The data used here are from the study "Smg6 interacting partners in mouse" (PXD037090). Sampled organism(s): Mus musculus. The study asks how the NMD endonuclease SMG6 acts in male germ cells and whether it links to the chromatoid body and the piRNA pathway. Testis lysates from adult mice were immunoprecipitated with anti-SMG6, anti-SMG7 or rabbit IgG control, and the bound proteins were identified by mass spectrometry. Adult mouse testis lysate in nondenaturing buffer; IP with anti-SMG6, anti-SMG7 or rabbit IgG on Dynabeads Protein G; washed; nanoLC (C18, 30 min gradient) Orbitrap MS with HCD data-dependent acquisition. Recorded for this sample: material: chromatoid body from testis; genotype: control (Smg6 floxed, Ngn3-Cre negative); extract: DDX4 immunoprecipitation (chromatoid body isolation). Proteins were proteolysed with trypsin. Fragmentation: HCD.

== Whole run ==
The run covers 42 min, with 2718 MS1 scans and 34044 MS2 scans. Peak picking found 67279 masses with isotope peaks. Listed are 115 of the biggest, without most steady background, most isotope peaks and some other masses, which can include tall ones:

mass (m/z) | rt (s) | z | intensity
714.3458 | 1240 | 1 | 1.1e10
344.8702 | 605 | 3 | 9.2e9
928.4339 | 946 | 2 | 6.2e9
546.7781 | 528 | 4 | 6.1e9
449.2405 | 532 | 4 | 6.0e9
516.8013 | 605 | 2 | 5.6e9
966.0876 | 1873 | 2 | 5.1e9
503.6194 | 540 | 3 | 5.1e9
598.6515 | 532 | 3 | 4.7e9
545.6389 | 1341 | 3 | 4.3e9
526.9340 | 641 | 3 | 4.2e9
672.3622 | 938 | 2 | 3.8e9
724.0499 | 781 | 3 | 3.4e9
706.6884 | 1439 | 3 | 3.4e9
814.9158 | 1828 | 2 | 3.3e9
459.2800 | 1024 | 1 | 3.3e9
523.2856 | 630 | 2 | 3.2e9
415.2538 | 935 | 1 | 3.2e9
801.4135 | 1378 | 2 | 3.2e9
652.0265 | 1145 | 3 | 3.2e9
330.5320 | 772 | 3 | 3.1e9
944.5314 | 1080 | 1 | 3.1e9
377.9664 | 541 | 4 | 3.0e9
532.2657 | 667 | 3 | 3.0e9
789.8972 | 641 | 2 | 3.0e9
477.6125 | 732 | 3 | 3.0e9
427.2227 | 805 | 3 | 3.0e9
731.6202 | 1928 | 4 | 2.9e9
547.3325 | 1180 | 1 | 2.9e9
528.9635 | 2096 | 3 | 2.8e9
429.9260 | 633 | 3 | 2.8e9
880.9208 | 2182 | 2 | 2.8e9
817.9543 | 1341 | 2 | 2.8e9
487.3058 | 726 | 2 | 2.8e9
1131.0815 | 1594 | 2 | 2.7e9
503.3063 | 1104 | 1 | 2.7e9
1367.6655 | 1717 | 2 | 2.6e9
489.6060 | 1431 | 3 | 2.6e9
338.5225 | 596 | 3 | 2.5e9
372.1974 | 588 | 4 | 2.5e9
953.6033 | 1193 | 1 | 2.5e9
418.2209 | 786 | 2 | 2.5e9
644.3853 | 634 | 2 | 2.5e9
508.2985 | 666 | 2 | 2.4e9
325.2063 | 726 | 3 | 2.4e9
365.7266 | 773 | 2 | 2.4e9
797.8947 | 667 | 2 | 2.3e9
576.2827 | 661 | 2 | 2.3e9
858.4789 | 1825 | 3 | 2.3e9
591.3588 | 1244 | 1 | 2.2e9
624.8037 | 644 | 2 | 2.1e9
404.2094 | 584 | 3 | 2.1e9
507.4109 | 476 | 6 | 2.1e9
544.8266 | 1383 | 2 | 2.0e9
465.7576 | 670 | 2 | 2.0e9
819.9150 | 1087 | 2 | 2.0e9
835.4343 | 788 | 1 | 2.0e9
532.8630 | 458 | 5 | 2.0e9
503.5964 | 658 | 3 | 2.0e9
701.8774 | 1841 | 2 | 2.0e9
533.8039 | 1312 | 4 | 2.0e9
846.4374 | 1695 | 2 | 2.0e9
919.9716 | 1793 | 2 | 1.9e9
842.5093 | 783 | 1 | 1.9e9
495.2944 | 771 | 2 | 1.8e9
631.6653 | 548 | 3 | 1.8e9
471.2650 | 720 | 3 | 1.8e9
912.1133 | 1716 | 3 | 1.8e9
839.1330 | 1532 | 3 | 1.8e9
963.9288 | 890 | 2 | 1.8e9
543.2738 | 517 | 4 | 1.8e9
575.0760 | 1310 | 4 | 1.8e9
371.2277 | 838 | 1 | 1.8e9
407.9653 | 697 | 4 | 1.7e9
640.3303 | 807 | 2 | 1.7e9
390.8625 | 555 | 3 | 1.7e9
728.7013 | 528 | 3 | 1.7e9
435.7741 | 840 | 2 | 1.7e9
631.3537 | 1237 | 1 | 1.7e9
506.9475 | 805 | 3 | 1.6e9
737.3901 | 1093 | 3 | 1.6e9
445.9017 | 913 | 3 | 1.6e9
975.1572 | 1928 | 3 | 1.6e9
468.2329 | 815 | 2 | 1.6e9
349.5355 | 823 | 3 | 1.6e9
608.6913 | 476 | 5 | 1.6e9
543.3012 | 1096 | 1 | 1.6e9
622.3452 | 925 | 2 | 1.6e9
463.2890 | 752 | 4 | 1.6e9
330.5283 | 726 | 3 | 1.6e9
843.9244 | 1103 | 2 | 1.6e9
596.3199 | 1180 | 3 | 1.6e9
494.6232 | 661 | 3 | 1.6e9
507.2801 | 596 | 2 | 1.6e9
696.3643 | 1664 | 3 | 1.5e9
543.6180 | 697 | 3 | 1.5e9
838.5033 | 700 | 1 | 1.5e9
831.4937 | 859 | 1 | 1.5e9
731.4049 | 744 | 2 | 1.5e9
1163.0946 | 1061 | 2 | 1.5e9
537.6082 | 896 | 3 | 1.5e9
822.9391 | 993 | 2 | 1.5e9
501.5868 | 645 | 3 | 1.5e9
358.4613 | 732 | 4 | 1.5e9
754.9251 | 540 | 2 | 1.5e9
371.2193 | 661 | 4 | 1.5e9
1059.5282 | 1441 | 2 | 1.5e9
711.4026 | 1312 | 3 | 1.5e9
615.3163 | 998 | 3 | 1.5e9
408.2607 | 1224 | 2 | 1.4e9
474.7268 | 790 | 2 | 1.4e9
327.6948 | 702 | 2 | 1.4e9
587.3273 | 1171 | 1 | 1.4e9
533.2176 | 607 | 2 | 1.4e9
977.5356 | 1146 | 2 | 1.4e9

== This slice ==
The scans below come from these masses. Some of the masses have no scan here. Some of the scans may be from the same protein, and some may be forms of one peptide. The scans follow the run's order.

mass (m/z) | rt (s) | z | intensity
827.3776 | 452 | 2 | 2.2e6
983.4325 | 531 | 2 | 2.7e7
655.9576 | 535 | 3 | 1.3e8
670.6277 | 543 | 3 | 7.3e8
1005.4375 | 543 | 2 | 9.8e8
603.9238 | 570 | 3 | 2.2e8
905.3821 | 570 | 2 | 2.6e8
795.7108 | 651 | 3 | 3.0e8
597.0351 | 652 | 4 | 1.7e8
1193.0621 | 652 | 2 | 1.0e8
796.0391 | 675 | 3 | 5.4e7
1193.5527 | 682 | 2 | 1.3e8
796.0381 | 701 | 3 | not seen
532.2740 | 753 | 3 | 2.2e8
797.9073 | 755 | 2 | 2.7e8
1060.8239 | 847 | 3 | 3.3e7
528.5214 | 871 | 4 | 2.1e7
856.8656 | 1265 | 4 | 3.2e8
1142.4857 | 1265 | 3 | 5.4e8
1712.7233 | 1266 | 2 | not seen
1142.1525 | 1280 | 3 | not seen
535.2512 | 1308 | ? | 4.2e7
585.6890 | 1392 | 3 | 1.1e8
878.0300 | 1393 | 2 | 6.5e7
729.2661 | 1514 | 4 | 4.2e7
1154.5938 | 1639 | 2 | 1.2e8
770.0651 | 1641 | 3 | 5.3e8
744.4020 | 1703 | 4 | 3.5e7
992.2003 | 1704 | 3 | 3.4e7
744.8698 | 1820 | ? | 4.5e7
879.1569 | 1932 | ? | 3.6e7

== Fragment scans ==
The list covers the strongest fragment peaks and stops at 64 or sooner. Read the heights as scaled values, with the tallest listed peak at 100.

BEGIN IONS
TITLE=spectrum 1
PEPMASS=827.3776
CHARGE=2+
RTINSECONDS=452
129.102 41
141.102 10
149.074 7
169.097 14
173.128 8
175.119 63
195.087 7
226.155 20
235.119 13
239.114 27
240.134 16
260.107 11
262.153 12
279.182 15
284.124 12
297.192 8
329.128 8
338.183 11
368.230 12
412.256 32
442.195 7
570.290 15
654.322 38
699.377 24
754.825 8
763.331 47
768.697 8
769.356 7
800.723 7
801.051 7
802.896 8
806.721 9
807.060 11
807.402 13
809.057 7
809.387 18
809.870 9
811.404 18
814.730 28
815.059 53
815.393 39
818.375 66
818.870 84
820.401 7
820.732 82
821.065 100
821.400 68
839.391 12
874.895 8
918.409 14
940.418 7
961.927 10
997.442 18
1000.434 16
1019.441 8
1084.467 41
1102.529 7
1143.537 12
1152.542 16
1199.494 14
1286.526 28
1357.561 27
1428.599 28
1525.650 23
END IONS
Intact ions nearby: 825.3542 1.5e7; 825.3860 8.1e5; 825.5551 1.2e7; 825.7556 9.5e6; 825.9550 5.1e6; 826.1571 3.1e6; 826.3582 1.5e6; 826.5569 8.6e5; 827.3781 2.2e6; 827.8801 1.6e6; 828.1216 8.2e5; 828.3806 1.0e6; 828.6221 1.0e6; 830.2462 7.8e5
Peptide candidates:
1) KPAASDSGNGDTYQSR | 0.99
Protein: ATP-dependent RNA helicase DDX4 (Ddx4, Q61496)
Identified fragments: 141.102 int PA-CO; 169.097 int PA; 175.119 y1; 226.155 b2; 240.134 int PAA; 262.153 y2; 279.182 b3-H2O; 297.192 b3; 368.230 b4; 442.195 int PAASD; 570.290 b6; 654.322 y5; 754.825 y15-NH3++; 763.331 y15++; 769.356 y6; 818.375 p-H2O++; 818.870 p-NH3++; 940.418 y8; 997.442 y9; 1000.434 b11; 1084.467 y10; 1199.494 y11; 1286.526 y12; 1357.561 y13; 1428.599 y14; 1525.650 y15

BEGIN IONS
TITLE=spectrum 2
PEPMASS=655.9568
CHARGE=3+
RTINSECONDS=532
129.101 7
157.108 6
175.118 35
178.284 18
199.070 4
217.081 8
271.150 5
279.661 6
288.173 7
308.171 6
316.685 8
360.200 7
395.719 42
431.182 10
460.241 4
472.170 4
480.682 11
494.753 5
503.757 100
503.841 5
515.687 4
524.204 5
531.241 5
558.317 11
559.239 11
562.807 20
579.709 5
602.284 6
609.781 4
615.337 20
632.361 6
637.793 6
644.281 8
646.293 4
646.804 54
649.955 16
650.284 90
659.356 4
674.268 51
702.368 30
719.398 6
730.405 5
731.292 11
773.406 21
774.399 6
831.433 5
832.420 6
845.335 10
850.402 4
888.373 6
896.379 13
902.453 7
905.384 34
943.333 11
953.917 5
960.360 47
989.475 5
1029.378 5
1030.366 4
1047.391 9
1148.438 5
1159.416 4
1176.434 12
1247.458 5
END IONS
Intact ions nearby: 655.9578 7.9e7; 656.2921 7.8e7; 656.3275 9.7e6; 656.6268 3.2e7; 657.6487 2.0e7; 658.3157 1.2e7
Peptide candidates:
1) RGGC[Carbamidomethyl]QDGNDSEASGPFRR | 0.99
Protein: ATP-dependent RNA helicase DDX4 (Ddx4, Q61496)
Identified fragments: 157.108 y1-H2O; 175.118 y1; 199.070 int SE-H2O; 217.081 int SE; 271.150 b3; 279.661 y4-NH3++; 288.173 y4++; 308.171 y5-NH3++; 316.685 y5++; 360.200 y6++; 395.719 y7++; 431.182 b4; 460.241 y8++; 472.170 b9-NH3++; 480.682 b9++; 494.753 y9-H2O++; 503.757 y9++; 515.687 b10-NH3++; 524.204 b10++; 558.317 y4-NH3; 559.239 b5; 579.709 b11-H2O++; 609.781 y11-NH3++; 615.337 y5-NH3; 632.361 y5; 637.793 y12-H2O++; 646.804 y12++; 649.955 p-H2O+++; 650.284 p-NH3+++; 674.268 b6; 702.368 y6-NH3; 719.398 y6; 731.292 b7; 773.406 y7-NH3; 845.335 b8; 896.379 b17++; 902.453 y8-NH3; 905.384 y17++; 943.333 b9-NH3; 960.360 b9; 989.475 y9-NH3; 1029.378 b10-H2O; 1030.366 b10-NH3; 1047.391 b10; 1148.438 a11; 1159.416 b11-NH3; 1176.434 b11; 1247.458 b12

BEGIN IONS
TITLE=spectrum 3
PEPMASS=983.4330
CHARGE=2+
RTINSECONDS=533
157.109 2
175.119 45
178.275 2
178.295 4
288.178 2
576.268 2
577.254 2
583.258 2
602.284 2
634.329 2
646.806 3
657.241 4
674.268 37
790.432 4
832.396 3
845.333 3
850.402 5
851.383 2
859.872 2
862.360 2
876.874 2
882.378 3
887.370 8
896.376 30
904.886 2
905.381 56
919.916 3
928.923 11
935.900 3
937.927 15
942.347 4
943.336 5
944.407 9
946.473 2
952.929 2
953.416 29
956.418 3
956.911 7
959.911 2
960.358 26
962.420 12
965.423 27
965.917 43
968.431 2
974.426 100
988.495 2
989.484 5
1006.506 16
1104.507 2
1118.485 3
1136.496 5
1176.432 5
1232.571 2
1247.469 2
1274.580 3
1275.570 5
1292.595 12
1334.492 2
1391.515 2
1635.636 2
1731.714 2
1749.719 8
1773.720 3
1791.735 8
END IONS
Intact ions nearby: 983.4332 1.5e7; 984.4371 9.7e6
The same neutral mass as scan 2, in a different charge state and at about the same time. Shared peaks include scan 2's b8, b9, b11, b12, b17++, y1, y12++ and y17++.
Peptide candidates:
1) RGGC[Carbamidomethyl]QDGNDSEASGPFRR | 0.99
Protein: ATP-dependent RNA helicase DDX4 (Ddx4, Q61496)
Identified fragments: 157.109 y1-H2O; 175.119 y1; 646.806 y12++; 657.241 b6-NH3; 674.268 b6; 790.432 y7; 845.333 b8; 876.874 y16++; 887.370 b17-H2O++; 896.376 b17++; 905.381 y17++; 942.347 b9-H2O; 943.336 b9-NH3; 960.358 b9; 974.426 p-H2O++; 988.495 y9-H2O; 989.484 y9-NH3; 1006.506 y9; 1104.507 y10-NH3; 1176.432 b11; 1247.469 b12; 1274.580 y12-H2O; 1275.570 y12-NH3; 1292.595 y12; 1334.492 b13; 1391.515 b14; 1635.636 b16; 1773.720 b17-H2O; 1791.735 b17

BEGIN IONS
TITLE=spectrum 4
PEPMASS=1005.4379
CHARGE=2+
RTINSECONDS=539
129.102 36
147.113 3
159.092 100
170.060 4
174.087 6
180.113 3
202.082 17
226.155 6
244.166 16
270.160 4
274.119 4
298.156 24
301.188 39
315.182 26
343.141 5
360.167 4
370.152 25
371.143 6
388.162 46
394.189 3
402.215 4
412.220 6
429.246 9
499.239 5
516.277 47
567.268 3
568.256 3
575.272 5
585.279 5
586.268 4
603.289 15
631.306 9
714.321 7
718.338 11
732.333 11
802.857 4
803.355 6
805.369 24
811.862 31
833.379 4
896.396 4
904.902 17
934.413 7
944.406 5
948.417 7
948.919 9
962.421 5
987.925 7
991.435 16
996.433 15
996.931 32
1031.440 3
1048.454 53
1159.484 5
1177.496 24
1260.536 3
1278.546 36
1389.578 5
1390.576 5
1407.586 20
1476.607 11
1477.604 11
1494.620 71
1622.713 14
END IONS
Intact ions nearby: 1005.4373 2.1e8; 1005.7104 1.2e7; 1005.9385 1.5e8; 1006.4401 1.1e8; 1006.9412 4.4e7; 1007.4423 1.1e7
Peptide candidates:
1) NSWKSETEGGESSDSQGPK | 0.99
Protein: ATP-dependent RNA helicase DDX4 (Ddx4, Q61496)
Identified fragments: 129.102 y1-H2O; 147.113 y1; 159.092 imm(W); 174.087 a2; 202.082 b2; 226.155 y2-H2O; 244.166 y2; 274.119 int SW; 301.188 y3; 315.182 int WK; 360.167 a3; 370.152 b3-H2O; 388.162 b3; 402.215 int SWK; 412.220 y4-NH3; 429.246 y4; 516.277 y5; 585.279 b5-H2O; 586.268 b5-NH3; 603.289 b5; 631.306 y6; 714.321 b6-H2O; 718.338 y7; 732.333 b6; 802.857 y16-H2O++; 803.355 y16-NH3++; 805.369 y8; 811.862 y16++; 833.379 b7; 896.396 y17-NH3++; 904.902 y17++; 934.413 y9; 944.406 b8-H2O; 948.417 y18++; 948.919 y18++ isotope; 962.421 b8; 991.435 y10; 996.433 p-H2O++; 996.931 p-NH3++; 1048.454 y11; 1159.484 y12-H2O; 1177.496 y12; 1260.536 y13-H2O; 1278.546 y13; 1389.578 y14-H2O; 1390.576 y14-H2O isotope; 1407.586 y14; 1477.604 y15-NH3; 1622.713 y16

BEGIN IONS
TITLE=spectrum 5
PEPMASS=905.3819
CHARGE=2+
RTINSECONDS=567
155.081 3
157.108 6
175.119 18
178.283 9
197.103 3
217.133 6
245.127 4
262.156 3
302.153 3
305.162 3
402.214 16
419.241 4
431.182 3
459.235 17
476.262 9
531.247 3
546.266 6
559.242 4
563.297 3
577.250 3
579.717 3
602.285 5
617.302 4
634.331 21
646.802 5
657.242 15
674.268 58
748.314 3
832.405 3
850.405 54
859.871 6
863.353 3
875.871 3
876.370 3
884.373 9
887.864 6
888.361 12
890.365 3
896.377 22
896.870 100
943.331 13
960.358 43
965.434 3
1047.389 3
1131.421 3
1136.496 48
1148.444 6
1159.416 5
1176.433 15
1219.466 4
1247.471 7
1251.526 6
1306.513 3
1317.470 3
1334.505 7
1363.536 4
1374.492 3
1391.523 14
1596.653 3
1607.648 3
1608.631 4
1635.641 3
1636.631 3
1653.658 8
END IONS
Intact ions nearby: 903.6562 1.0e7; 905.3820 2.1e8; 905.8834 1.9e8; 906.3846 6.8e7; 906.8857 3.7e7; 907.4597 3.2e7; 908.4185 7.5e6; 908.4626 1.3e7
Compared with scan 2, the neutral mass is about 156.10 Da lighter. Recurring here: scan 2's b4, b5, b6, b9, b10, b11, b12 and y1. Shifted by that mass: that scan's y5 to 476.262 (y4 here), y6 to 563.297 (y5 here).
Peptide candidates:
1) RGGC[Carbamidomethyl]QDGNDSEASGPFR | 0.99
Protein: ATP-dependent RNA helicase DDX4 (Ddx4, Q61496)
Identified fragments: 155.081 int GP; 157.108 y1-H2O; 175.119 y1; 197.103 b2-NH3; 217.133 int PF-CO; 245.127 int PF; 302.153 int GPF; 305.162 y2-NH3; 402.214 y3-NH3; 419.241 y3; 431.182 b4; 459.235 y4-NH3; 476.262 y4; 531.247 a5; 546.266 y5-NH3; 559.242 b5; 563.297 y5; 579.717 b11-H2O++; 617.302 y6-NH3; 634.331 y6; 657.242 b6-NH3; 674.268 b6; 850.405 y8; 896.377 p-H2O++; 896.870 p-NH3++; 943.331 b9-NH3; 960.358 b9; 965.434 y9; 1047.389 b10; 1136.496 y11; 1148.444 a11; 1159.416 b11-NH3; 1176.433 b11; 1247.471 b12; 1251.526 y12; 1306.513 a13; 1317.470 b13-NH3; 1334.505 b13; 1363.536 a14; 1374.492 b14-NH3; 1391.523 b14; 1607.648 a16; 1635.641 b16; 1636.631 y16-NH3; 1653.658 y16

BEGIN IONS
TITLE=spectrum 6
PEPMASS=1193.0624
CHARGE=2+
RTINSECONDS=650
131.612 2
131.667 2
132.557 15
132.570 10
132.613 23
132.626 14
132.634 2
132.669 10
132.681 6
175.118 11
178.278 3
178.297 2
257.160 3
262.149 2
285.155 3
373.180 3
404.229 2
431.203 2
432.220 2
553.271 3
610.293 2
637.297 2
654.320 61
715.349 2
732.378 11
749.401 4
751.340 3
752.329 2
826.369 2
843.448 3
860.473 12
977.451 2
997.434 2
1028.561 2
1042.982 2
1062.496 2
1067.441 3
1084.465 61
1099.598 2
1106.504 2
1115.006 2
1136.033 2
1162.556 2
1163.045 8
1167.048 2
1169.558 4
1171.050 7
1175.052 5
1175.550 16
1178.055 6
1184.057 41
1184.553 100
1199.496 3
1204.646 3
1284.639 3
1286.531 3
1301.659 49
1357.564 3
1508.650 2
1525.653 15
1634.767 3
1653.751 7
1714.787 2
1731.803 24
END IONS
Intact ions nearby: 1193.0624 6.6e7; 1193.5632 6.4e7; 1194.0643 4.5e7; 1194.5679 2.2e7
Against scan 1, this peptide measures about 731.37 Da heavier. Shared peaks include scan 1's y2, y5, y9, y10, y11, y12, y13 and y15. Moved by the same mass: that scan's b3 to 1028.561 (b11 here), b4 to 1099.598 (b12 here), b6 to 1301.659 (b14 here), b11 to 1731.803 (b19 here).
Peptide candidates:
1) GGGLFGSRKPAASDSGNGDTYQSR | 0.99
Protein: ATP-dependent RNA helicase DDX4 (Ddx4, Q61496)
Identified fragments: 175.118 y1; 257.160 a4; 262.149 y2; 285.155 b4; 373.180 y3-NH3; 404.229 a5; 432.220 b5; 553.271 y4; 637.297 y5-NH3; 654.320 y5; 715.349 b8-NH3; 732.378 b8; 751.340 y6-H2O; 752.329 y6-NH3; 826.369 y7; 843.448 b9-NH3; 860.473 b9; 977.451 y19++; 997.434 y9; 1028.561 b11; 1062.496 b22++; 1067.441 y10-NH3; 1084.465 y10; 1099.598 b12; 1136.033 y22++; 1184.057 p-H2O++; 1184.553 p-NH3++; 1199.496 y11; 1284.639 b14-NH3; 1286.531 y12; 1301.659 b14; 1357.564 y13; 1525.653 y15; 1653.751 y16; 1714.787 b19-NH3; 1731.803 b19

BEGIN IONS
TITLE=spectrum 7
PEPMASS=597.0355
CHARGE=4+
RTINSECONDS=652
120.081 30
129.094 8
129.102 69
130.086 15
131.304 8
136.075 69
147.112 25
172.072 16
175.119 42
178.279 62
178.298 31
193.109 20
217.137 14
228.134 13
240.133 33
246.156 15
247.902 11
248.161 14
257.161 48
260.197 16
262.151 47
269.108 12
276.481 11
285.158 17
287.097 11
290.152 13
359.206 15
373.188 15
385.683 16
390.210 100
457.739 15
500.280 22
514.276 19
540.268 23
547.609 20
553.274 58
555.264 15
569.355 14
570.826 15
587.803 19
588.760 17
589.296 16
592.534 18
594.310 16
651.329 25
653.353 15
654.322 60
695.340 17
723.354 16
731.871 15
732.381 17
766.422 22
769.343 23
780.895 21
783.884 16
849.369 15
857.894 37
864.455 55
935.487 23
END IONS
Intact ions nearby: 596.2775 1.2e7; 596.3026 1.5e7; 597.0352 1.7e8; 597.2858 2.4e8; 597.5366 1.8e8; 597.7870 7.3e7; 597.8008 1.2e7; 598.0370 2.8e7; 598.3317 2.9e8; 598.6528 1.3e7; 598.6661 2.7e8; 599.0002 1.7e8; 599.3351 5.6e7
The same neutral mass as scan 6, at another charge and at about the same time. Recurring here: that scan's b4, b8, y1, y2, y4 and y5.
Peptide candidates:
1) GGGLFGSRKPAASDSGNGDTYQSR | 0.90
Protein: ATP-dependent RNA helicase DDX4 (Ddx4, Q61496)
Identified fragments: 120.081 imm(F); 136.075 imm(Y); 172.072 b3; 175.119 y1; 228.134 int GGL; 240.133 int PAA; 257.161 a4; 262.151 y2; 285.158 b4; 287.097 int NGD; 373.188 y3-NH3; 390.210 y3; 553.274 y4; 592.534 p-H2O++++; 651.329 b14++; 654.322 y5; 732.381 b8; 769.343 y6; 857.894 b19-NH3++

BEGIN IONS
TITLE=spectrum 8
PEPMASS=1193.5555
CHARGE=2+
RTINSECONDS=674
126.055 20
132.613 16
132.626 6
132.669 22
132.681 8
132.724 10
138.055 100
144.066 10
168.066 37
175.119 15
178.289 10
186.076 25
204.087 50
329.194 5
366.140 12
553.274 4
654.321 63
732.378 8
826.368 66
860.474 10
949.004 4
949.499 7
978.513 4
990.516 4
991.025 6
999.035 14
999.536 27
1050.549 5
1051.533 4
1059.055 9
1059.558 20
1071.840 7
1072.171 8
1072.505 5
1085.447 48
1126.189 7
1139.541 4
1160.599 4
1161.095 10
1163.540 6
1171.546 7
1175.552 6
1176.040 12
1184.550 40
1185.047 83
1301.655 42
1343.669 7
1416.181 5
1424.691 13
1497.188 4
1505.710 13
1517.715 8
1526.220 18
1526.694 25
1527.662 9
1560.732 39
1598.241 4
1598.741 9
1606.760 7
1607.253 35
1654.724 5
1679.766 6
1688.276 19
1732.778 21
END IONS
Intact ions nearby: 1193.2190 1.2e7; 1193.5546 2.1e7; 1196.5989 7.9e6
Relative to scan 7, this peptide measures about 0.98 Da heavier. The peaks in common include that scan's b8, y1, y4 and y5.
Peptide candidates:
1) GGGLFGSRKPAASDSGN[Deamidated]GDTYQSR | 0.90
Protein: ATP-dependent RNA helicase DDX4 (Ddx4, Q61496)
Identified fragments: 175.119 y1; 553.274 y4; 654.321 y5; 732.378 b8; 826.368 y7; 860.474 b9; 1085.447 y10; 1184.550 p-H2O++; 1185.047 p-NH3++; 1301.655 b14; 1560.732 b17; 1654.724 y16; 1732.778 b19

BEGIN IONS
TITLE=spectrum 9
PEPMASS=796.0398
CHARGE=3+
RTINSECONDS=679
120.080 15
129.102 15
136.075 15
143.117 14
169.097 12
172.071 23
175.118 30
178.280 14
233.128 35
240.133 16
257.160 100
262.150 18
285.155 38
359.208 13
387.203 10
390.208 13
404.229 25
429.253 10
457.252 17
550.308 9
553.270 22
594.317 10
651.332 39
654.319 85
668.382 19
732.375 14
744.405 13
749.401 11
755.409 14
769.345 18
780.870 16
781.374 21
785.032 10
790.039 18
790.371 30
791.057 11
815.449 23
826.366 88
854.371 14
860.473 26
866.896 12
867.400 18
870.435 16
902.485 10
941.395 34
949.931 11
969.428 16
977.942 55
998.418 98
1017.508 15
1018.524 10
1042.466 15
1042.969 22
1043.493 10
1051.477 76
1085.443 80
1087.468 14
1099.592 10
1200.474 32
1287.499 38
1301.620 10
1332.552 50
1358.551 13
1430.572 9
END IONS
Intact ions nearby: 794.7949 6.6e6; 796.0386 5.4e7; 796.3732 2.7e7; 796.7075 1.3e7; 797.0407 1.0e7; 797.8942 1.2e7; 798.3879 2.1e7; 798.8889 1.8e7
The same neutral mass as scan 8, in a different charge state and at about the same time. Shared peaks include scan 8's b8, b9, y1, y4, y5, y7 and y10.
Peptide candidates:
1) GGGLFGSRKPAASDSGN[Deamidated]GDTYQSR | 0.99
Protein: ATP-dependent RNA helicase DDX4 (Ddx4, Q61496)
Identified fragments: 120.080 imm(F); 136.075 imm(Y); 169.097 int PA; 172.071 b3; 175.118 y1; 240.133 int PAA; 257.160 a4; 262.150 y2; 285.155 b4; 390.208 y3; 429.253 int GSRK; 550.308 b12++; 553.270 y4; 651.332 b14++; 654.319 y5; 732.375 b8; 769.345 y6; 780.870 b17++; 781.374 b17++ isotope; 790.039 p-H2O+++; 790.371 p-H2O+++ isotope; 826.366 y7; 860.473 b9; 866.896 b19++; 867.400 b19++ isotope; 941.395 y8; 969.428 y19-NH3++; 977.942 y19++; 998.418 y9; 1042.466 y20-H2O++; 1042.969 y20-NH3++; 1051.477 y20++; 1085.443 y10; 1099.592 b12; 1200.474 y11; 1287.499 y12; 1358.551 y13

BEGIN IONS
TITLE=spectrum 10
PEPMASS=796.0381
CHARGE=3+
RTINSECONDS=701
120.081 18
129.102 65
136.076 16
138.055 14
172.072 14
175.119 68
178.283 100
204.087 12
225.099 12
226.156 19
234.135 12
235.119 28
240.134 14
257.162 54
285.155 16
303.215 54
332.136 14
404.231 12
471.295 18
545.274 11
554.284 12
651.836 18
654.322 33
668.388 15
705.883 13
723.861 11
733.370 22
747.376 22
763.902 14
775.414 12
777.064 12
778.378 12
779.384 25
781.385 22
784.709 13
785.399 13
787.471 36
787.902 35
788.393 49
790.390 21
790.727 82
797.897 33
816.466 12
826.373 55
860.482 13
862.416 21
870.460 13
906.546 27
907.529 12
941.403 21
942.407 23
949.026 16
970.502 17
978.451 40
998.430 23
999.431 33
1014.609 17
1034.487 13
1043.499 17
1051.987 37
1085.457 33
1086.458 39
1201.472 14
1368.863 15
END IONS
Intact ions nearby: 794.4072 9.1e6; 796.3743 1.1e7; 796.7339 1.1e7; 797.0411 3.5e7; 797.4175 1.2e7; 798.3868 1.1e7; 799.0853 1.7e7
Same neutral mass as scan 8, in a different charge state and at about the same time. The peaks in common include scan 8's b9, y1, y5, y7 and y10.
Peptide candidates:
1) GGGLFGSRKPAASDSGN[Deamidated]GDTYQSR | 0.90
Protein: ATP-dependent RNA helicase DDX4 (Ddx4, Q61496)
Identified fragments: 120.081 imm(F); 136.076 imm(Y); 172.072 b3; 175.119 y1; 257.162 a4; 285.155 b4; 654.322 y5; 826.373 y7; 860.482 b9; 941.403 y8; 942.407 y8 isotope; 998.430 y9; 1085.457 y10; 1086.458 y10 isotope

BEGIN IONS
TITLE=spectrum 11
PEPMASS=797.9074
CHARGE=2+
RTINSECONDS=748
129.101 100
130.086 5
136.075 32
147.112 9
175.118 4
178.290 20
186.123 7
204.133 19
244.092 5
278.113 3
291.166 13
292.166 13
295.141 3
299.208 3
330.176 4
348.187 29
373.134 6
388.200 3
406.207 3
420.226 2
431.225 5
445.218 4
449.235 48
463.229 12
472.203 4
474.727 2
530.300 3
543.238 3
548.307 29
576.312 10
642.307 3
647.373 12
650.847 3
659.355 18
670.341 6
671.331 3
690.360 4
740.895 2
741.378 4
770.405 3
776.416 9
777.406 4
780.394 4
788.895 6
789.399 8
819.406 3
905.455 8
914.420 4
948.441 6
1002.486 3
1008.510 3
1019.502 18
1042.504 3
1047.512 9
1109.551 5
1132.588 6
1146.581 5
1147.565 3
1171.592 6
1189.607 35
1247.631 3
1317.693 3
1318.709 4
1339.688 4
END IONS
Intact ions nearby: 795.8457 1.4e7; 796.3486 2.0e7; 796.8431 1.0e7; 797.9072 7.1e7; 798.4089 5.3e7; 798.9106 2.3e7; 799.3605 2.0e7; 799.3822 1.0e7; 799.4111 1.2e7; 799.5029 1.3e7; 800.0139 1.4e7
Peptide candidates:
1) GGYKGLNEEVVTGSGK | 0.99
Protein: ATP-dependent RNA helicase DDX4 (Ddx4, Q61496)
Identified fragments: 129.101 y1-H2O; 130.086 y1-NH3; 136.075 imm(Y); 147.112 y1; 186.123 y2-H2O; 204.133 y2; 244.092 int NE; 278.113 b3; 291.166 y3; 292.166 int YK; 299.208 int KGL; 330.176 y4-H2O; 348.187 y4; 373.134 int NEE; 388.200 b4-H2O; 406.207 b4; 431.225 y5-H2O; 445.218 b5-H2O; 449.235 y5; 463.229 b5; 472.203 int NEEV; 474.727 b9++; 530.300 y6-H2O; 548.307 y6; 576.312 b6; 647.373 y7; 650.847 y13-NH3++; 659.355 y13++; 690.360 b7; 740.895 y14++; 776.416 y8; 788.895 p-H2O++; 789.399 p-NH3++; 819.406 b8; 905.455 y9; 948.441 b9; 1002.486 y10-NH3; 1019.502 y10; 1047.512 b10; 1132.588 y11; 1146.581 b11; 1171.592 y12-H2O; 1189.607 y12; 1247.631 b12; 1317.693 y13

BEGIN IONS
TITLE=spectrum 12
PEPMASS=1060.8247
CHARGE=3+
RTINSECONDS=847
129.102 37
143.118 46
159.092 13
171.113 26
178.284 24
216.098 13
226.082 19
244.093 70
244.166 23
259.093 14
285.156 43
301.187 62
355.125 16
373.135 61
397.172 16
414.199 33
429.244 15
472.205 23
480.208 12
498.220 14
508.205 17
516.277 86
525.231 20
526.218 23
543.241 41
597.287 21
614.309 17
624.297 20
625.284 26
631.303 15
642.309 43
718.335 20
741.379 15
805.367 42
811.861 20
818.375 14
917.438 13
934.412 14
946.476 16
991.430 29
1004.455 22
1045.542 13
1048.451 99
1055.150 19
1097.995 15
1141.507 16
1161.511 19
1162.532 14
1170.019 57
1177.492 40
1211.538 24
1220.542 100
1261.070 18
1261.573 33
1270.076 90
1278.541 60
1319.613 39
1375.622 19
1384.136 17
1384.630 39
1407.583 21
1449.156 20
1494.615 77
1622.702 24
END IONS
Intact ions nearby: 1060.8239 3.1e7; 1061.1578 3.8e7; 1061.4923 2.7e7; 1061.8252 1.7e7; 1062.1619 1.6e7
Against scan 4, this peptide measures about 1170.59 Da heavier. The peaks in common include scan 4's y9, y10, y11, y12, y13, y14, y16 and y16++.
Peptide candidates:
1) GLNEEVVTGSGKNSWKSETEGGESSDSQGPK | 0.99
Protein: ATP-dependent RNA helicase DDX4 (Ddx4, Q61496)
Identified fragments: 129.102 y1-H2O; 143.118 a2; 159.092 imm(W); 171.113 b2; 216.098 int SQ; 226.082 int NE-H2O; 244.093 int NE; 244.166 y2; 259.093 int EE; 285.156 b3; 301.187 y3; 355.125 int NEE-H2O; 373.135 int NEE; 397.172 b4-NH3; 414.199 b4; 429.244 y4; 472.205 int NEEV; 516.277 y5; 525.231 b5-H2O; 526.218 b5-NH3; 543.241 b5; 614.309 a6; 624.297 b6-H2O; 625.284 b6-NH3; 631.303 y6; 642.309 b6; 718.335 y7; 741.379 b7; 805.367 y8; 811.861 y16++; 934.412 y9; 991.430 y10; 1048.451 y11; 1055.150 p-NH3+++; 1097.995 y21++; 1141.507 y22++; 1161.511 y23-NH3++; 1170.019 y23++; 1177.492 y12; 1211.538 y24-H2O++; 1220.542 y24++; 1261.070 y25-H2O++; 1261.573 y25-NH3++; 1270.076 y25++; 1278.541 y13; 1319.613 y26++; 1375.622 y27-NH3++; 1384.136 y27++; 1384.630 y27++ isotope; 1407.583 y14; 1494.615 y15; 1622.702 y16

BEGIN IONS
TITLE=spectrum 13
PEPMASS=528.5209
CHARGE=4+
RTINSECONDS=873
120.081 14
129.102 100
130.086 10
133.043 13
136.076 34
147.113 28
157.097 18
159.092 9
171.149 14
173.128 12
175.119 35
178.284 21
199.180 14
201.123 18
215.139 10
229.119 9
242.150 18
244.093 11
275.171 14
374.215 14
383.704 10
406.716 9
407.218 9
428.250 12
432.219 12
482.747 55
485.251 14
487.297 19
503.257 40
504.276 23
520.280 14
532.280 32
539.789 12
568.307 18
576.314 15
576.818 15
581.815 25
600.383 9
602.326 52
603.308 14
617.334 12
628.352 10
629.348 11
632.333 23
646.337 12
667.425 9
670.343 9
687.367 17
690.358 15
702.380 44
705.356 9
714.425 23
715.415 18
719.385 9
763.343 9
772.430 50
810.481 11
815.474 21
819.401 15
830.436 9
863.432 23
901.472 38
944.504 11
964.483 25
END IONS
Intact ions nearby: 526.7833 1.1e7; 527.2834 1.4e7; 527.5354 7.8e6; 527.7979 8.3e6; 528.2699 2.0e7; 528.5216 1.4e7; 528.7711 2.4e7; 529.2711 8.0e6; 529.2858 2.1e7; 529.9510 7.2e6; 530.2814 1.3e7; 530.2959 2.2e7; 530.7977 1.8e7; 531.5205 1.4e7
Peptide candidates:
1) GGYKGLNEEVVTGSGKNSWK with an M+1 precursor | 0.90
Protein: ATP-dependent RNA helicase DDX4 (Ddx4, Q61496)
Identified fragments: 129.102 y1-H2O; 130.086 y1-NH3; 136.076 imm(Y); 147.113 y1; 159.092 imm(W); 432.219 y8++; 482.747 y9++; 532.280 y10++; 576.314 b6; 581.815 y11++; 646.337 y12++; 690.358 b7; 719.385 y6; 819.401 b8; 863.432 y8; 964.483 y9

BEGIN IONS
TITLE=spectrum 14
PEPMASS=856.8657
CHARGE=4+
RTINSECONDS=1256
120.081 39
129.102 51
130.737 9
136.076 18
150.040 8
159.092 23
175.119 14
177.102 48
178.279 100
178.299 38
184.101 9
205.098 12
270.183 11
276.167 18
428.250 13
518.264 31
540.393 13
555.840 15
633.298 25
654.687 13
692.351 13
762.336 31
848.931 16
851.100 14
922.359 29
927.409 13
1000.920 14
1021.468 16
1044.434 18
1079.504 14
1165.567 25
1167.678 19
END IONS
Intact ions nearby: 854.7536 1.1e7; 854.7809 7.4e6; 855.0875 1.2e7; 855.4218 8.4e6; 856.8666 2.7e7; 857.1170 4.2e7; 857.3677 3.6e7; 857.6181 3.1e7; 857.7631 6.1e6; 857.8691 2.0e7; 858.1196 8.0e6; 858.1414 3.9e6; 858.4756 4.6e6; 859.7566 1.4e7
Peptide candidates:
1) GFLNNKFEEGDSSGFWKESNNDC[Carbamidomethyl]EDNQTR | 0.90
Protein: ATP-dependent RNA helicase DDX4 (Ddx4, Q61496)
Identified fragments: 120.081 imm(F); 159.092 imm(W); 175.119 y1; 177.102 a2; 205.098 b2; 276.167 y2; 518.264 y4; 633.298 y5; 762.336 y6; 922.359 y7; 1079.504 b9

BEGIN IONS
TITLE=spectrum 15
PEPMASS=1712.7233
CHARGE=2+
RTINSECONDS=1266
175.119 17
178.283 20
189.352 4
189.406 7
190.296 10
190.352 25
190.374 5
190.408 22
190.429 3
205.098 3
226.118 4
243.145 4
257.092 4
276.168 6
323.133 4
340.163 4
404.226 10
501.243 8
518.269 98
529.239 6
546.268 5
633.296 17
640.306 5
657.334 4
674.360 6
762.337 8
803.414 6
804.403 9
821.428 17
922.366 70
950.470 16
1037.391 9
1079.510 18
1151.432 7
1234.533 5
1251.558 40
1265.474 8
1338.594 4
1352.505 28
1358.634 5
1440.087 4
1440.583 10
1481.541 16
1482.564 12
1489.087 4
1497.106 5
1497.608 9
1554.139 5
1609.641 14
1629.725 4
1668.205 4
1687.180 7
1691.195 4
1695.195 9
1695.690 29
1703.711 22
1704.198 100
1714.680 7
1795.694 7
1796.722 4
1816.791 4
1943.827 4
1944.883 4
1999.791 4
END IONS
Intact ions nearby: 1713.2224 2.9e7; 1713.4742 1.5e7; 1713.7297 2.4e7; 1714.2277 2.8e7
Same neutral mass as scan 14, at another charge and at about the same time. Shared peaks include that scan's b2, b9, y1, y2, y4, y5, y6 and y7.
Peptide candidates:
1) GFLNNKFEEGDSSGFWKESNNDC[Carbamidomethyl]EDNQTR | 0.99
Protein: ATP-dependent RNA helicase DDX4 (Ddx4, Q61496)
Identified fragments: 175.119 y1; 205.098 b2; 243.145 int NK; 276.168 y2; 404.226 y3; 501.243 y4-NH3; 518.269 y4; 529.239 b5-NH3; 546.268 b5; 633.296 y5; 657.334 b6-NH3; 674.360 b6; 762.337 y6; 803.414 b7-H2O; 804.403 b7-NH3; 821.428 b7; 922.366 y7; 950.470 b8; 1037.391 y8; 1079.510 b9; 1151.432 y9; 1234.533 b11-NH3; 1251.558 b11; 1265.474 y10; 1338.594 b12; 1352.505 y11; 1440.087 y24++; 1440.583 y24++ isotope; 1481.541 y12; 1497.106 y25++; 1497.608 y25++ isotope; 1554.139 y26++; 1609.641 y13; 1629.725 b15; 1703.711 p-H2O++; 1704.198 p-NH3++; 1999.791 y16

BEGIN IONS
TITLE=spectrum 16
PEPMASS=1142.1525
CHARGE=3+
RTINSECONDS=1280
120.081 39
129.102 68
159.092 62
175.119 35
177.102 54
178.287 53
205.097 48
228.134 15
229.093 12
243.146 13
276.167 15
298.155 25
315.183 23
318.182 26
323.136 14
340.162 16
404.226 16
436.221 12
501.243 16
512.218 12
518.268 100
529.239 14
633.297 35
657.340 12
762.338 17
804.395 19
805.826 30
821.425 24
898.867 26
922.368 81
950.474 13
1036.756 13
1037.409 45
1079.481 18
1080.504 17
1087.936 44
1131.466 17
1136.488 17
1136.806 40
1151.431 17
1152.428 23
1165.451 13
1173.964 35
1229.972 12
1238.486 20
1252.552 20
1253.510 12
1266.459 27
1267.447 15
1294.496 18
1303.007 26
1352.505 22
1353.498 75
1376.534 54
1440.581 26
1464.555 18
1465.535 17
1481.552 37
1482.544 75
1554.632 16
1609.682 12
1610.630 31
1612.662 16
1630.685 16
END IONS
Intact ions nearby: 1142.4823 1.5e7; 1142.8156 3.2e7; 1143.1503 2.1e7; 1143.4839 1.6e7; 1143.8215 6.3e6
The same neutral mass as scan 14, at another charge and at about the same time. Recurring here: that scan's b2, y1, y2, y4, y5, y6 and y7.
Peptide candidates:
1) GFLNNKFEEGDSSGFWKESNNDC[Carbamidomethyl]EDNQTR | 0.99
Protein: ATP-dependent RNA helicase DDX4 (Ddx4, Q61496)
Identified fragments: 120.081 imm(F); 159.092 imm(W); 175.119 y1; 177.102 a2; 205.097 b2; 228.134 int LN; 229.093 int NN; 243.146 int NK; 276.167 y2; 315.183 int WK; 318.182 b3; 404.226 y3; 501.243 y4-NH3; 518.268 y4; 529.239 b5-NH3; 633.297 y5; 657.340 b6-NH3; 762.338 y6; 804.395 b7-NH3; 821.425 b7; 922.368 y7; 950.474 b8; 1037.409 y8; 1136.488 p-NH3+++; 1151.431 y9; 1152.428 y9 isotope; 1352.505 y11; 1481.552 y12

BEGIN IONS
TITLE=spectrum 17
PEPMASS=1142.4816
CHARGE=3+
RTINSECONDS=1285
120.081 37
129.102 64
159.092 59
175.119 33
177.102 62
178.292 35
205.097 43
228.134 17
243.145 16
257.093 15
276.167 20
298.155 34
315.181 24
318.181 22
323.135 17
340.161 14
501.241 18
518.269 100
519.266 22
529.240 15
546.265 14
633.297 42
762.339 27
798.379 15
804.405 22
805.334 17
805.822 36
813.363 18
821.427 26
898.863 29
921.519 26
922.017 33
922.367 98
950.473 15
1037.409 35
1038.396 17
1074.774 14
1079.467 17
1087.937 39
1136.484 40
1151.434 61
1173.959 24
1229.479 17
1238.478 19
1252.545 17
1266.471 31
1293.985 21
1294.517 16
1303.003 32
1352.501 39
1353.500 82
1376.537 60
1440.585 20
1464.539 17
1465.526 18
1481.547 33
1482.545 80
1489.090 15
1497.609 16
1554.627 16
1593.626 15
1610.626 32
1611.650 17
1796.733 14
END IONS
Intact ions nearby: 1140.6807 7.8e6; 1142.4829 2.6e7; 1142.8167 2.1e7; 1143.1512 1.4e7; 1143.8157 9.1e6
Relative to scan 16, the neutral mass is about 0.99 Da heavier. Shared peaks include scan 16's y1, y2, y4, y5, y6, y7, y8 and y9. Shifted by that mass: that scan's y11 to 1353.500, y12 to 1482.545.
Peptide candidates:
1) GFLNNKFEEGDSSGFWKESN[Deamidated]NDC[Carbamidomethyl]EDNQTR | 0.90
2) GFLNNKFEEGDSSGFWKESNN[Deamidated]DC[Carbamidomethyl]EDNQTR | 0.05
The peaks do not settle the modification site.
Protein: ATP-dependent RNA helicase DDX4 (Ddx4, Q61496)
Identified fragments for the first candidate: 120.081 imm(F); 159.092 imm(W); 175.119 y1; 177.102 a2; 205.097 b2; 228.134 int LN; 243.145 int NK; 276.167 y2; 315.181 int WK; 318.181 b3; 501.241 y4-NH3; 518.269 y4; 529.240 b5-NH3; 546.265 b5; 633.297 y5; 762.339 y6; 804.405 b7-NH3; 805.822 y13++; 821.427 b7; 898.863 y14++; 922.367 y7; 950.473 b8; 1037.409 y8; 1087.937 y18++; 1136.484 p-H2O+++; 1151.434 y9; 1173.959 y20++; 1229.479 y21-H2O++; 1238.478 y21++; 1252.545 b22++; 1266.471 y10; 1293.985 y22-H2O++; 1303.003 y22++; 1353.500 y11; 1376.537 y23++; 1440.585 y24++; 1464.539 y12-H2O; 1465.526 y12-NH3; 1482.545 y12; 1489.090 y25-NH3++; 1497.609 y25++; 1554.627 y26++; 1593.626 y13-NH3; 1610.626 y13; 1796.733 y14

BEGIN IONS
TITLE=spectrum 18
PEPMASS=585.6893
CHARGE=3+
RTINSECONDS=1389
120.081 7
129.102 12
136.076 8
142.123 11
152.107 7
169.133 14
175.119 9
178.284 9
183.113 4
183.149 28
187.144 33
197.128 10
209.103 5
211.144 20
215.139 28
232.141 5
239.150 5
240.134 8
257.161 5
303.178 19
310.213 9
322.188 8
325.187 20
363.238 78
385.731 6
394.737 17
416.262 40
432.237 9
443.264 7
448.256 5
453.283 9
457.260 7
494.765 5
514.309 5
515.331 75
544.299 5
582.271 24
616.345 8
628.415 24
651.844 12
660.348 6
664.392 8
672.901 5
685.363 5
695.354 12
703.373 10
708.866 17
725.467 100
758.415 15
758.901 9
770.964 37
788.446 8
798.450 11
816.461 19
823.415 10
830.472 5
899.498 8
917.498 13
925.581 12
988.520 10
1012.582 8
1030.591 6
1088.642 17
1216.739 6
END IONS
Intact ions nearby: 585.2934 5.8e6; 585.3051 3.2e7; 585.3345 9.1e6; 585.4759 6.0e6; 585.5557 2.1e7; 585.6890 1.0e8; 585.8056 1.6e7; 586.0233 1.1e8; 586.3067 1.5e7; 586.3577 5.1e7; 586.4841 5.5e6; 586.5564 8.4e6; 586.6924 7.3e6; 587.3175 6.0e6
Peptide candidates:
1) LTPVQKYSIPIVLAGR | 0.99
Protein: ATP-dependent RNA helicase DDX4 (Ddx4, Q61496)
Identified fragments: 136.076 imm(Y); 175.119 y1; 183.149 int IP-CO; 187.144 a2; 197.128 b2-H2O; 211.144 int IP; 215.139 b2; 232.141 y2; 257.161 int QK; 303.178 y3; 310.213 int PIV; 325.187 int PVQ; 363.238 y7++; 416.262 y4; 453.283 int PVQK; 514.309 y14+++; 515.331 y5; 616.345 int PVQKY; 628.415 y6; 664.392 y12-NH3++; 672.901 y12++; 703.373 int PVQKYS; 725.467 y7; 770.964 y14++; 830.472 b7; 899.498 b8-H2O; 925.581 y9; 1012.582 b9-H2O; 1030.591 b9; 1088.642 y10; 1216.739 y11

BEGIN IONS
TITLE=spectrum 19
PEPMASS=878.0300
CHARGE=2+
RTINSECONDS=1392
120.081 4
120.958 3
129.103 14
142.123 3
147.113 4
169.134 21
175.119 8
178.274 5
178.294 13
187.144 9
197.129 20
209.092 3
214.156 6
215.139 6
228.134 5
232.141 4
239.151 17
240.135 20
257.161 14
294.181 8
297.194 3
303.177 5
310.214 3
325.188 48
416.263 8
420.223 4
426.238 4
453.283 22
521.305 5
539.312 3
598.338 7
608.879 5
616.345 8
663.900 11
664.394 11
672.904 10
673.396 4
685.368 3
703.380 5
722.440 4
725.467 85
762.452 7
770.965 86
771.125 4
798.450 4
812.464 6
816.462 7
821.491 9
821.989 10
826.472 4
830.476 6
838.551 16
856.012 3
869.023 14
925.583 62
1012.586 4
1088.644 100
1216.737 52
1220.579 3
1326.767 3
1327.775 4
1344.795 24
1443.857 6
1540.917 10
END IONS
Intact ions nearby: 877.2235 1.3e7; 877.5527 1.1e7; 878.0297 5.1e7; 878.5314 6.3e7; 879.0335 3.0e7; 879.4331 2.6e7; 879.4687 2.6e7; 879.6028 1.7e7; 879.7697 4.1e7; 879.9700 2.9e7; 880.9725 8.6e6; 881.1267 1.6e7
The same neutral mass as scan 18, at another charge and at about the same time. Shared peaks include scan 18's y3, y4, y7, y9, y10, y11, y12++ and y14++.
Peptide candidates:
1) LTPVQKYSIPIVLAGR | 0.99
Protein: ATP-dependent RNA helicase DDX4 (Ddx4, Q61496)
Identified fragments: 175.119 y1; 187.144 a2; 197.129 b2-H2O; 215.139 b2; 228.134 int VQ; 232.141 y2; 257.161 int QK; 294.181 b3-H2O; 303.177 y3; 310.214 int PIV; 325.188 int PVQ; 416.263 y4; 420.223 int QKY; 426.238 int TPVQ; 453.283 int PVQK; 521.305 b5-H2O; 539.312 b5; 608.879 y11++; 616.345 int PVQKY; 663.900 y12-H2O++; 664.394 y12-NH3++; 672.904 y12++; 703.380 int PVQKYS; 722.440 y13++; 725.467 y7; 762.452 b14++; 770.965 y14++; 812.464 b7-H2O; 821.491 y15++; 821.989 y15++ isotope; 830.476 b7; 838.551 y8; 869.023 p-H2O++; 925.583 y9; 1012.586 b9-H2O; 1088.644 y10; 1216.737 y11; 1327.775 y12-NH3; 1344.795 y12; 1443.857 y13; 1540.917 y14

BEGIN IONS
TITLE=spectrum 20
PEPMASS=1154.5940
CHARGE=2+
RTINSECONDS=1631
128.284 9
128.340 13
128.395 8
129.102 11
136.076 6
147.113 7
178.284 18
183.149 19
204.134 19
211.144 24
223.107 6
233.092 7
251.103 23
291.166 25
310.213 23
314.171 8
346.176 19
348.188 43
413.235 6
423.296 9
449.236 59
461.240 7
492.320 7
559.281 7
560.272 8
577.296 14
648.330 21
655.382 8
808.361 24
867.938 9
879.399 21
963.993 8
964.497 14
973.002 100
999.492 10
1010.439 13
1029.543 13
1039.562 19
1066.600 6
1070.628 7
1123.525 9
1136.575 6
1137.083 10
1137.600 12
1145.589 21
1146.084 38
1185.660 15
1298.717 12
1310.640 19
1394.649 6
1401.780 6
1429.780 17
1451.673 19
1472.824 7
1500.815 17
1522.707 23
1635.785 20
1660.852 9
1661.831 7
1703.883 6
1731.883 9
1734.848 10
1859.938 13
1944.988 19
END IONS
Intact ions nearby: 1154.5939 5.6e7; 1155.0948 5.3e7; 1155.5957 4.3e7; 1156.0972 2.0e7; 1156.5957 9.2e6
Peptide candidates:
1) YSIPIVLAGRDLMAC[Carbamidomethyl]AQTGSGK | 0.99
Protein: ATP-dependent RNA helicase DDX4 (Ddx4, Q61496)
Identified fragments: 129.102 y1-H2O; 136.076 imm(Y); 147.113 y1; 183.149 int IP-CO; 204.134 y2; 211.144 int IP; 223.107 a2; 233.092 b2-H2O; 251.103 b2; 291.166 y3; 310.213 int PIV; 346.176 b3-H2O; 348.188 y4; 423.296 int IPIV; 449.236 y5; 461.240 b4; 559.281 y6-H2O; 560.272 y6-NH3; 577.296 y6; 648.330 y7; 655.382 b6-H2O; 808.361 y8; 867.938 y17++; 879.399 y9; 963.993 y19-H2O++; 964.497 y19-NH3++; 973.002 y19++; 1010.439 y10; 1029.543 y20++; 1070.628 b10; 1123.525 y11; 1145.589 p-H2O++; 1146.084 p-NH3++; 1185.660 b11; 1394.649 y13; 1429.780 b13; 1451.673 y14; 1472.824 a14; 1500.815 b14; 1522.707 y15; 1635.785 y16; 1660.852 b15; 1731.883 b16; 1734.848 y17; 1859.938 b17; 1944.988 y19

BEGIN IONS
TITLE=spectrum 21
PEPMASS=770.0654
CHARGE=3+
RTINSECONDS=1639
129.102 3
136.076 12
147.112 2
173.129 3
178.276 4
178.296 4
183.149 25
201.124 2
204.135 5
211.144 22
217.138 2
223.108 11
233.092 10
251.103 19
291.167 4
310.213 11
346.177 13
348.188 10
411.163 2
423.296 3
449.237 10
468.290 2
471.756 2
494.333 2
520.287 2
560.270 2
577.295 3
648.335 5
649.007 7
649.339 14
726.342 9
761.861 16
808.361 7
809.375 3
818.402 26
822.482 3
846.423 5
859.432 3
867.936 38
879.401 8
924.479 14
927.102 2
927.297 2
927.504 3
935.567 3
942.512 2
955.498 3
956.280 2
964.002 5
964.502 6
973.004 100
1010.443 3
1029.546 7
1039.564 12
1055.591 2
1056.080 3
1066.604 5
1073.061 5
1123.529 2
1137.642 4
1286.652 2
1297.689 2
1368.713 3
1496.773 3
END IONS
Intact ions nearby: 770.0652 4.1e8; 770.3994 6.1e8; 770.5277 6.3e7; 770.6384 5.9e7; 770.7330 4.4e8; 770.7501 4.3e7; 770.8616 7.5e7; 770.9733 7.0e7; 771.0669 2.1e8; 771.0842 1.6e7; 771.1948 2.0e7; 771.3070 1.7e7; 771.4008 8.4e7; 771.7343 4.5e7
Same neutral mass as scan 20, in a different charge state and at about the same time. Recurring here: that scan's y7, y8, y9, y10, y11, y17++, y19++ and y20++.
Peptide candidates:
1) YSIPIVLAGRDLMAC[Carbamidomethyl]AQTGSGK | 0.99
Protein: ATP-dependent RNA helicase DDX4 (Ddx4, Q61496)
Identified fragments: 129.102 y1-H2O; 136.076 imm(Y); 147.112 y1; 173.129 int SI-CO; 183.149 int IP-CO; 201.124 int SI; 204.135 y2; 211.144 int IP; 223.108 a2; 233.092 b2-H2O; 251.103 b2; 291.167 y3; 310.213 int PIV; 346.177 b3-H2O; 348.188 y4; 423.296 int IPIV; 449.237 y5; 494.333 int PIVLA; 560.270 y6-NH3; 577.295 y6; 648.335 y7; 649.007 y19+++; 649.339 y19+++ isotope; 726.342 y14++; 761.861 y15++; 808.361 y8; 818.402 y16++; 867.936 y17++; 879.401 y9; 924.479 y18++; 964.002 y19-H2O++; 964.502 y19-H2O++ isotope; 973.004 y19++; 1010.443 y10; 1029.546 y20++; 1073.061 y21++; 1123.529 y11

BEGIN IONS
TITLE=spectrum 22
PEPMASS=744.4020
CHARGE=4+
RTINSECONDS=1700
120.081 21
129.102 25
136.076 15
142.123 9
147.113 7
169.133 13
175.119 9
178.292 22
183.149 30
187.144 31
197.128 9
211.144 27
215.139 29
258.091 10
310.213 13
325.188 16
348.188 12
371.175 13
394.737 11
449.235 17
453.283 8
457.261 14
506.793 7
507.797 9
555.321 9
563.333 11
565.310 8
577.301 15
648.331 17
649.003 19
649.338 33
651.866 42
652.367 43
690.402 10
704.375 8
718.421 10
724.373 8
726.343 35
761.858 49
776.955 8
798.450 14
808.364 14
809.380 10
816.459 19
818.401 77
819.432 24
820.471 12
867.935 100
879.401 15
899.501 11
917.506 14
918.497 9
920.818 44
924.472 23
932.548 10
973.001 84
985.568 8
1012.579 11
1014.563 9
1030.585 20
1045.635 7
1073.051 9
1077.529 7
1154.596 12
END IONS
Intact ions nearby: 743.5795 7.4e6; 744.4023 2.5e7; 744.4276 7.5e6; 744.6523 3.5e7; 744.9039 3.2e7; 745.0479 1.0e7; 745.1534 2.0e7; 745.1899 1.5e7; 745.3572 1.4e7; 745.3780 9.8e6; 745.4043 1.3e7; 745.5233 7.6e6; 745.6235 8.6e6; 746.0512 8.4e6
Against scan 21, this peptide measures about 666.40 Da heavier. Recurring here: that scan's y14++, y15++, y16++, y17++, y18++, y19++, y19+++ and y21++. Shifted by that mass: scan 21's b2 to 917.506 (b8 here).
Peptide candidates:
1) LTPVQKYSIPIVLAGRDLMAC[Carbamidomethyl]AQTGSGK | 0.99
Protein: ATP-dependent RNA helicase DDX4 (Ddx4, Q61496)
Identified fragments: 129.102 y1-H2O; 136.076 imm(Y); 147.113 y1; 183.149 int IP-CO; 187.144 a2; 197.128 b2-H2O; 211.144 int IP; 215.139 b2; 310.213 int PIV; 325.188 int PVQ; 348.188 y4; 449.235 y5; 453.283 int PVQK; 506.793 b9-H2O++; 555.321 b10-H2O++; 577.301 y6; 648.331 y7; 649.003 y19+++; 649.338 y19+++ isotope; 718.421 b13-NH3++; 726.343 y14++; 761.858 y15++; 808.364 y8; 818.401 y16++; 867.935 y17++; 879.401 y9; 899.501 b8-H2O; 917.506 b8; 920.818 y26+++; 924.472 y18++; 973.001 y19++; 1012.579 b9-H2O; 1030.585 b9; 1073.051 y21++; 1154.596 y22++

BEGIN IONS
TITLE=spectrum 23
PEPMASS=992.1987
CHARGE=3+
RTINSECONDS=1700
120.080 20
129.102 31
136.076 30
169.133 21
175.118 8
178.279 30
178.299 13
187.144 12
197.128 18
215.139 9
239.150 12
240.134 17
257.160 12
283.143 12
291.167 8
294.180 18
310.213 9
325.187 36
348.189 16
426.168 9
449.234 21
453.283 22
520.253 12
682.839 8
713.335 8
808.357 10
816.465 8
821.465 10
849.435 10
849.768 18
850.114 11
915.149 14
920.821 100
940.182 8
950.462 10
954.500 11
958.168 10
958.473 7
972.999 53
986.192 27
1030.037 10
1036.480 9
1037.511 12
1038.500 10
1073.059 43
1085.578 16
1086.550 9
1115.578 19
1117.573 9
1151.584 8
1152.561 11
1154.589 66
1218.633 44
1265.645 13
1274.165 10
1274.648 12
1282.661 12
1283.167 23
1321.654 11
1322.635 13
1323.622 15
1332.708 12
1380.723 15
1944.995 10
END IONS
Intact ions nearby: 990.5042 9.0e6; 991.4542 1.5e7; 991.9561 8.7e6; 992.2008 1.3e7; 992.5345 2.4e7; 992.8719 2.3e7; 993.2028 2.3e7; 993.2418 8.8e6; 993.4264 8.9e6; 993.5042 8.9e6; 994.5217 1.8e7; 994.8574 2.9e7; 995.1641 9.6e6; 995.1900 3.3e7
The same neutral mass as scan 22, in a different charge state and at about the same time. Shared peaks include that scan's b2, y4, y5, y8, y19++, y21++, y22++ and y26+++.
Peptide candidates:
1) LTPVQKYSIPIVLAGRDLMAC[Carbamidomethyl]AQTGSGK | 0.90
Protein: ATP-dependent RNA helicase DDX4 (Ddx4, Q61496)
Identified fragments: 129.102 y1-H2O; 136.076 imm(Y); 187.144 a2; 197.128 b2-H2O; 215.139 b2; 291.167 y3; 294.180 b3-H2O; 310.213 int PIV; 325.187 int PVQ; 348.189 y4; 449.234 y5; 453.283 int PVQK; 808.357 y8; 920.821 y26+++; 954.500 y27+++; 972.999 y19++; 986.192 p-H2O+++; 1073.059 y21++; 1154.589 y22++; 1218.633 y23++; 1274.165 y24-NH3++; 1282.661 y24++; 1283.167 y24++ isotope; 1380.723 y26++; 1944.995 y19

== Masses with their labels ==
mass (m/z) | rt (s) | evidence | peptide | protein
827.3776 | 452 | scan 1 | KPAASDSGNGDTYQSR | Ddx4
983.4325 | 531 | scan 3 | RGGC[Carbamidomethyl]QDGNDSEASGPFRR | Ddx4
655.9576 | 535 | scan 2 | RGGC[Carbamidomethyl]QDGNDSEASGPFRR | Ddx4
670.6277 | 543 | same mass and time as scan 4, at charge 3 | NSWKSETEGGESSDSQGPK | Ddx4
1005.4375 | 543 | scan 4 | NSWKSETEGGESSDSQGPK | Ddx4
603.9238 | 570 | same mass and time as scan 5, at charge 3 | RGGC[Carbamidomethyl]QDGNDSEASGPFR | Ddx4
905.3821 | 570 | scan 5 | RGGC[Carbamidomethyl]QDGNDSEASGPFR | Ddx4
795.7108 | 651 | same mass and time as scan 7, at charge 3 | GGGLFGSRKPAASDSGNGDTYQSR | Ddx4
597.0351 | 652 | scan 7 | GGGLFGSRKPAASDSGNGDTYQSR | Ddx4
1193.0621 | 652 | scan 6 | GGGLFGSRKPAASDSGNGDTYQSR | Ddx4
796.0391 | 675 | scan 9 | GGGLFGSRKPAASDSGN[Deamidated]GDTYQSR | Ddx4
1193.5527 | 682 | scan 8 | GGGLFGSRKPAASDSGN[Deamidated]GDTYQSR | Ddx4
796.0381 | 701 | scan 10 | GGGLFGSRKPAASDSGN[Deamidated]GDTYQSR | Ddx4
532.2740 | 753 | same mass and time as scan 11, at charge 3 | GGYKGLNEEVVTGSGK | Ddx4
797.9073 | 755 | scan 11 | GGYKGLNEEVVTGSGK | Ddx4
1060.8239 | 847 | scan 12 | GLNEEVVTGSGKNSWKSETEGGESSDSQGPK | Ddx4
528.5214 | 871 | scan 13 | GGYKGLNEEVVTGSGKNSWK with an M+1 precursor | Ddx4
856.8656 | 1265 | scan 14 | GFLNNKFEEGDSSGFWKESNNDC[Carbamidomethyl]EDNQTR | Ddx4
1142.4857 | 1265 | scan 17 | GFLNNKFEEGDSSGFWKESN[Deamidated]NDC[Carbamidomethyl]EDNQTR (site uncertain) | Ddx4
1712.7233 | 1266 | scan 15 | GFLNNKFEEGDSSGFWKESNNDC[Carbamidomethyl]EDNQTR | Ddx4
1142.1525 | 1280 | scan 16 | GFLNNKFEEGDSSGFWKESNNDC[Carbamidomethyl]EDNQTR | Ddx4
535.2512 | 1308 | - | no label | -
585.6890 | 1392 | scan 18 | LTPVQKYSIPIVLAGR | Ddx4
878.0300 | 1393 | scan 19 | LTPVQKYSIPIVLAGR | Ddx4
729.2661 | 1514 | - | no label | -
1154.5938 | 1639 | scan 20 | YSIPIVLAGRDLMAC[Carbamidomethyl]AQTGSGK | Ddx4
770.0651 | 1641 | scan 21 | YSIPIVLAGRDLMAC[Carbamidomethyl]AQTGSGK | Ddx4
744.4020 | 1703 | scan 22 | LTPVQKYSIPIVLAGRDLMAC[Carbamidomethyl]AQTGSGK | Ddx4
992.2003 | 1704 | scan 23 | LTPVQKYSIPIVLAGRDLMAC[Carbamidomethyl]AQTGSGK | Ddx4
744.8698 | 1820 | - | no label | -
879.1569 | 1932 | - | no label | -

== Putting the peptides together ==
- Scans 1, 2, 3, 4, 5, 6, 7, 8, 9, 10, 11, 12, 13, 14, 15, 16, 17, 18, 19, 20, 21, 22 and 23: 12 peptides of ATP-dependent RNA helicase DDX4 (Ddx4, Q61496). These scans cover residues 70-98, 105-122, 153-176, 182-216 and 284-311 of its 702 residues.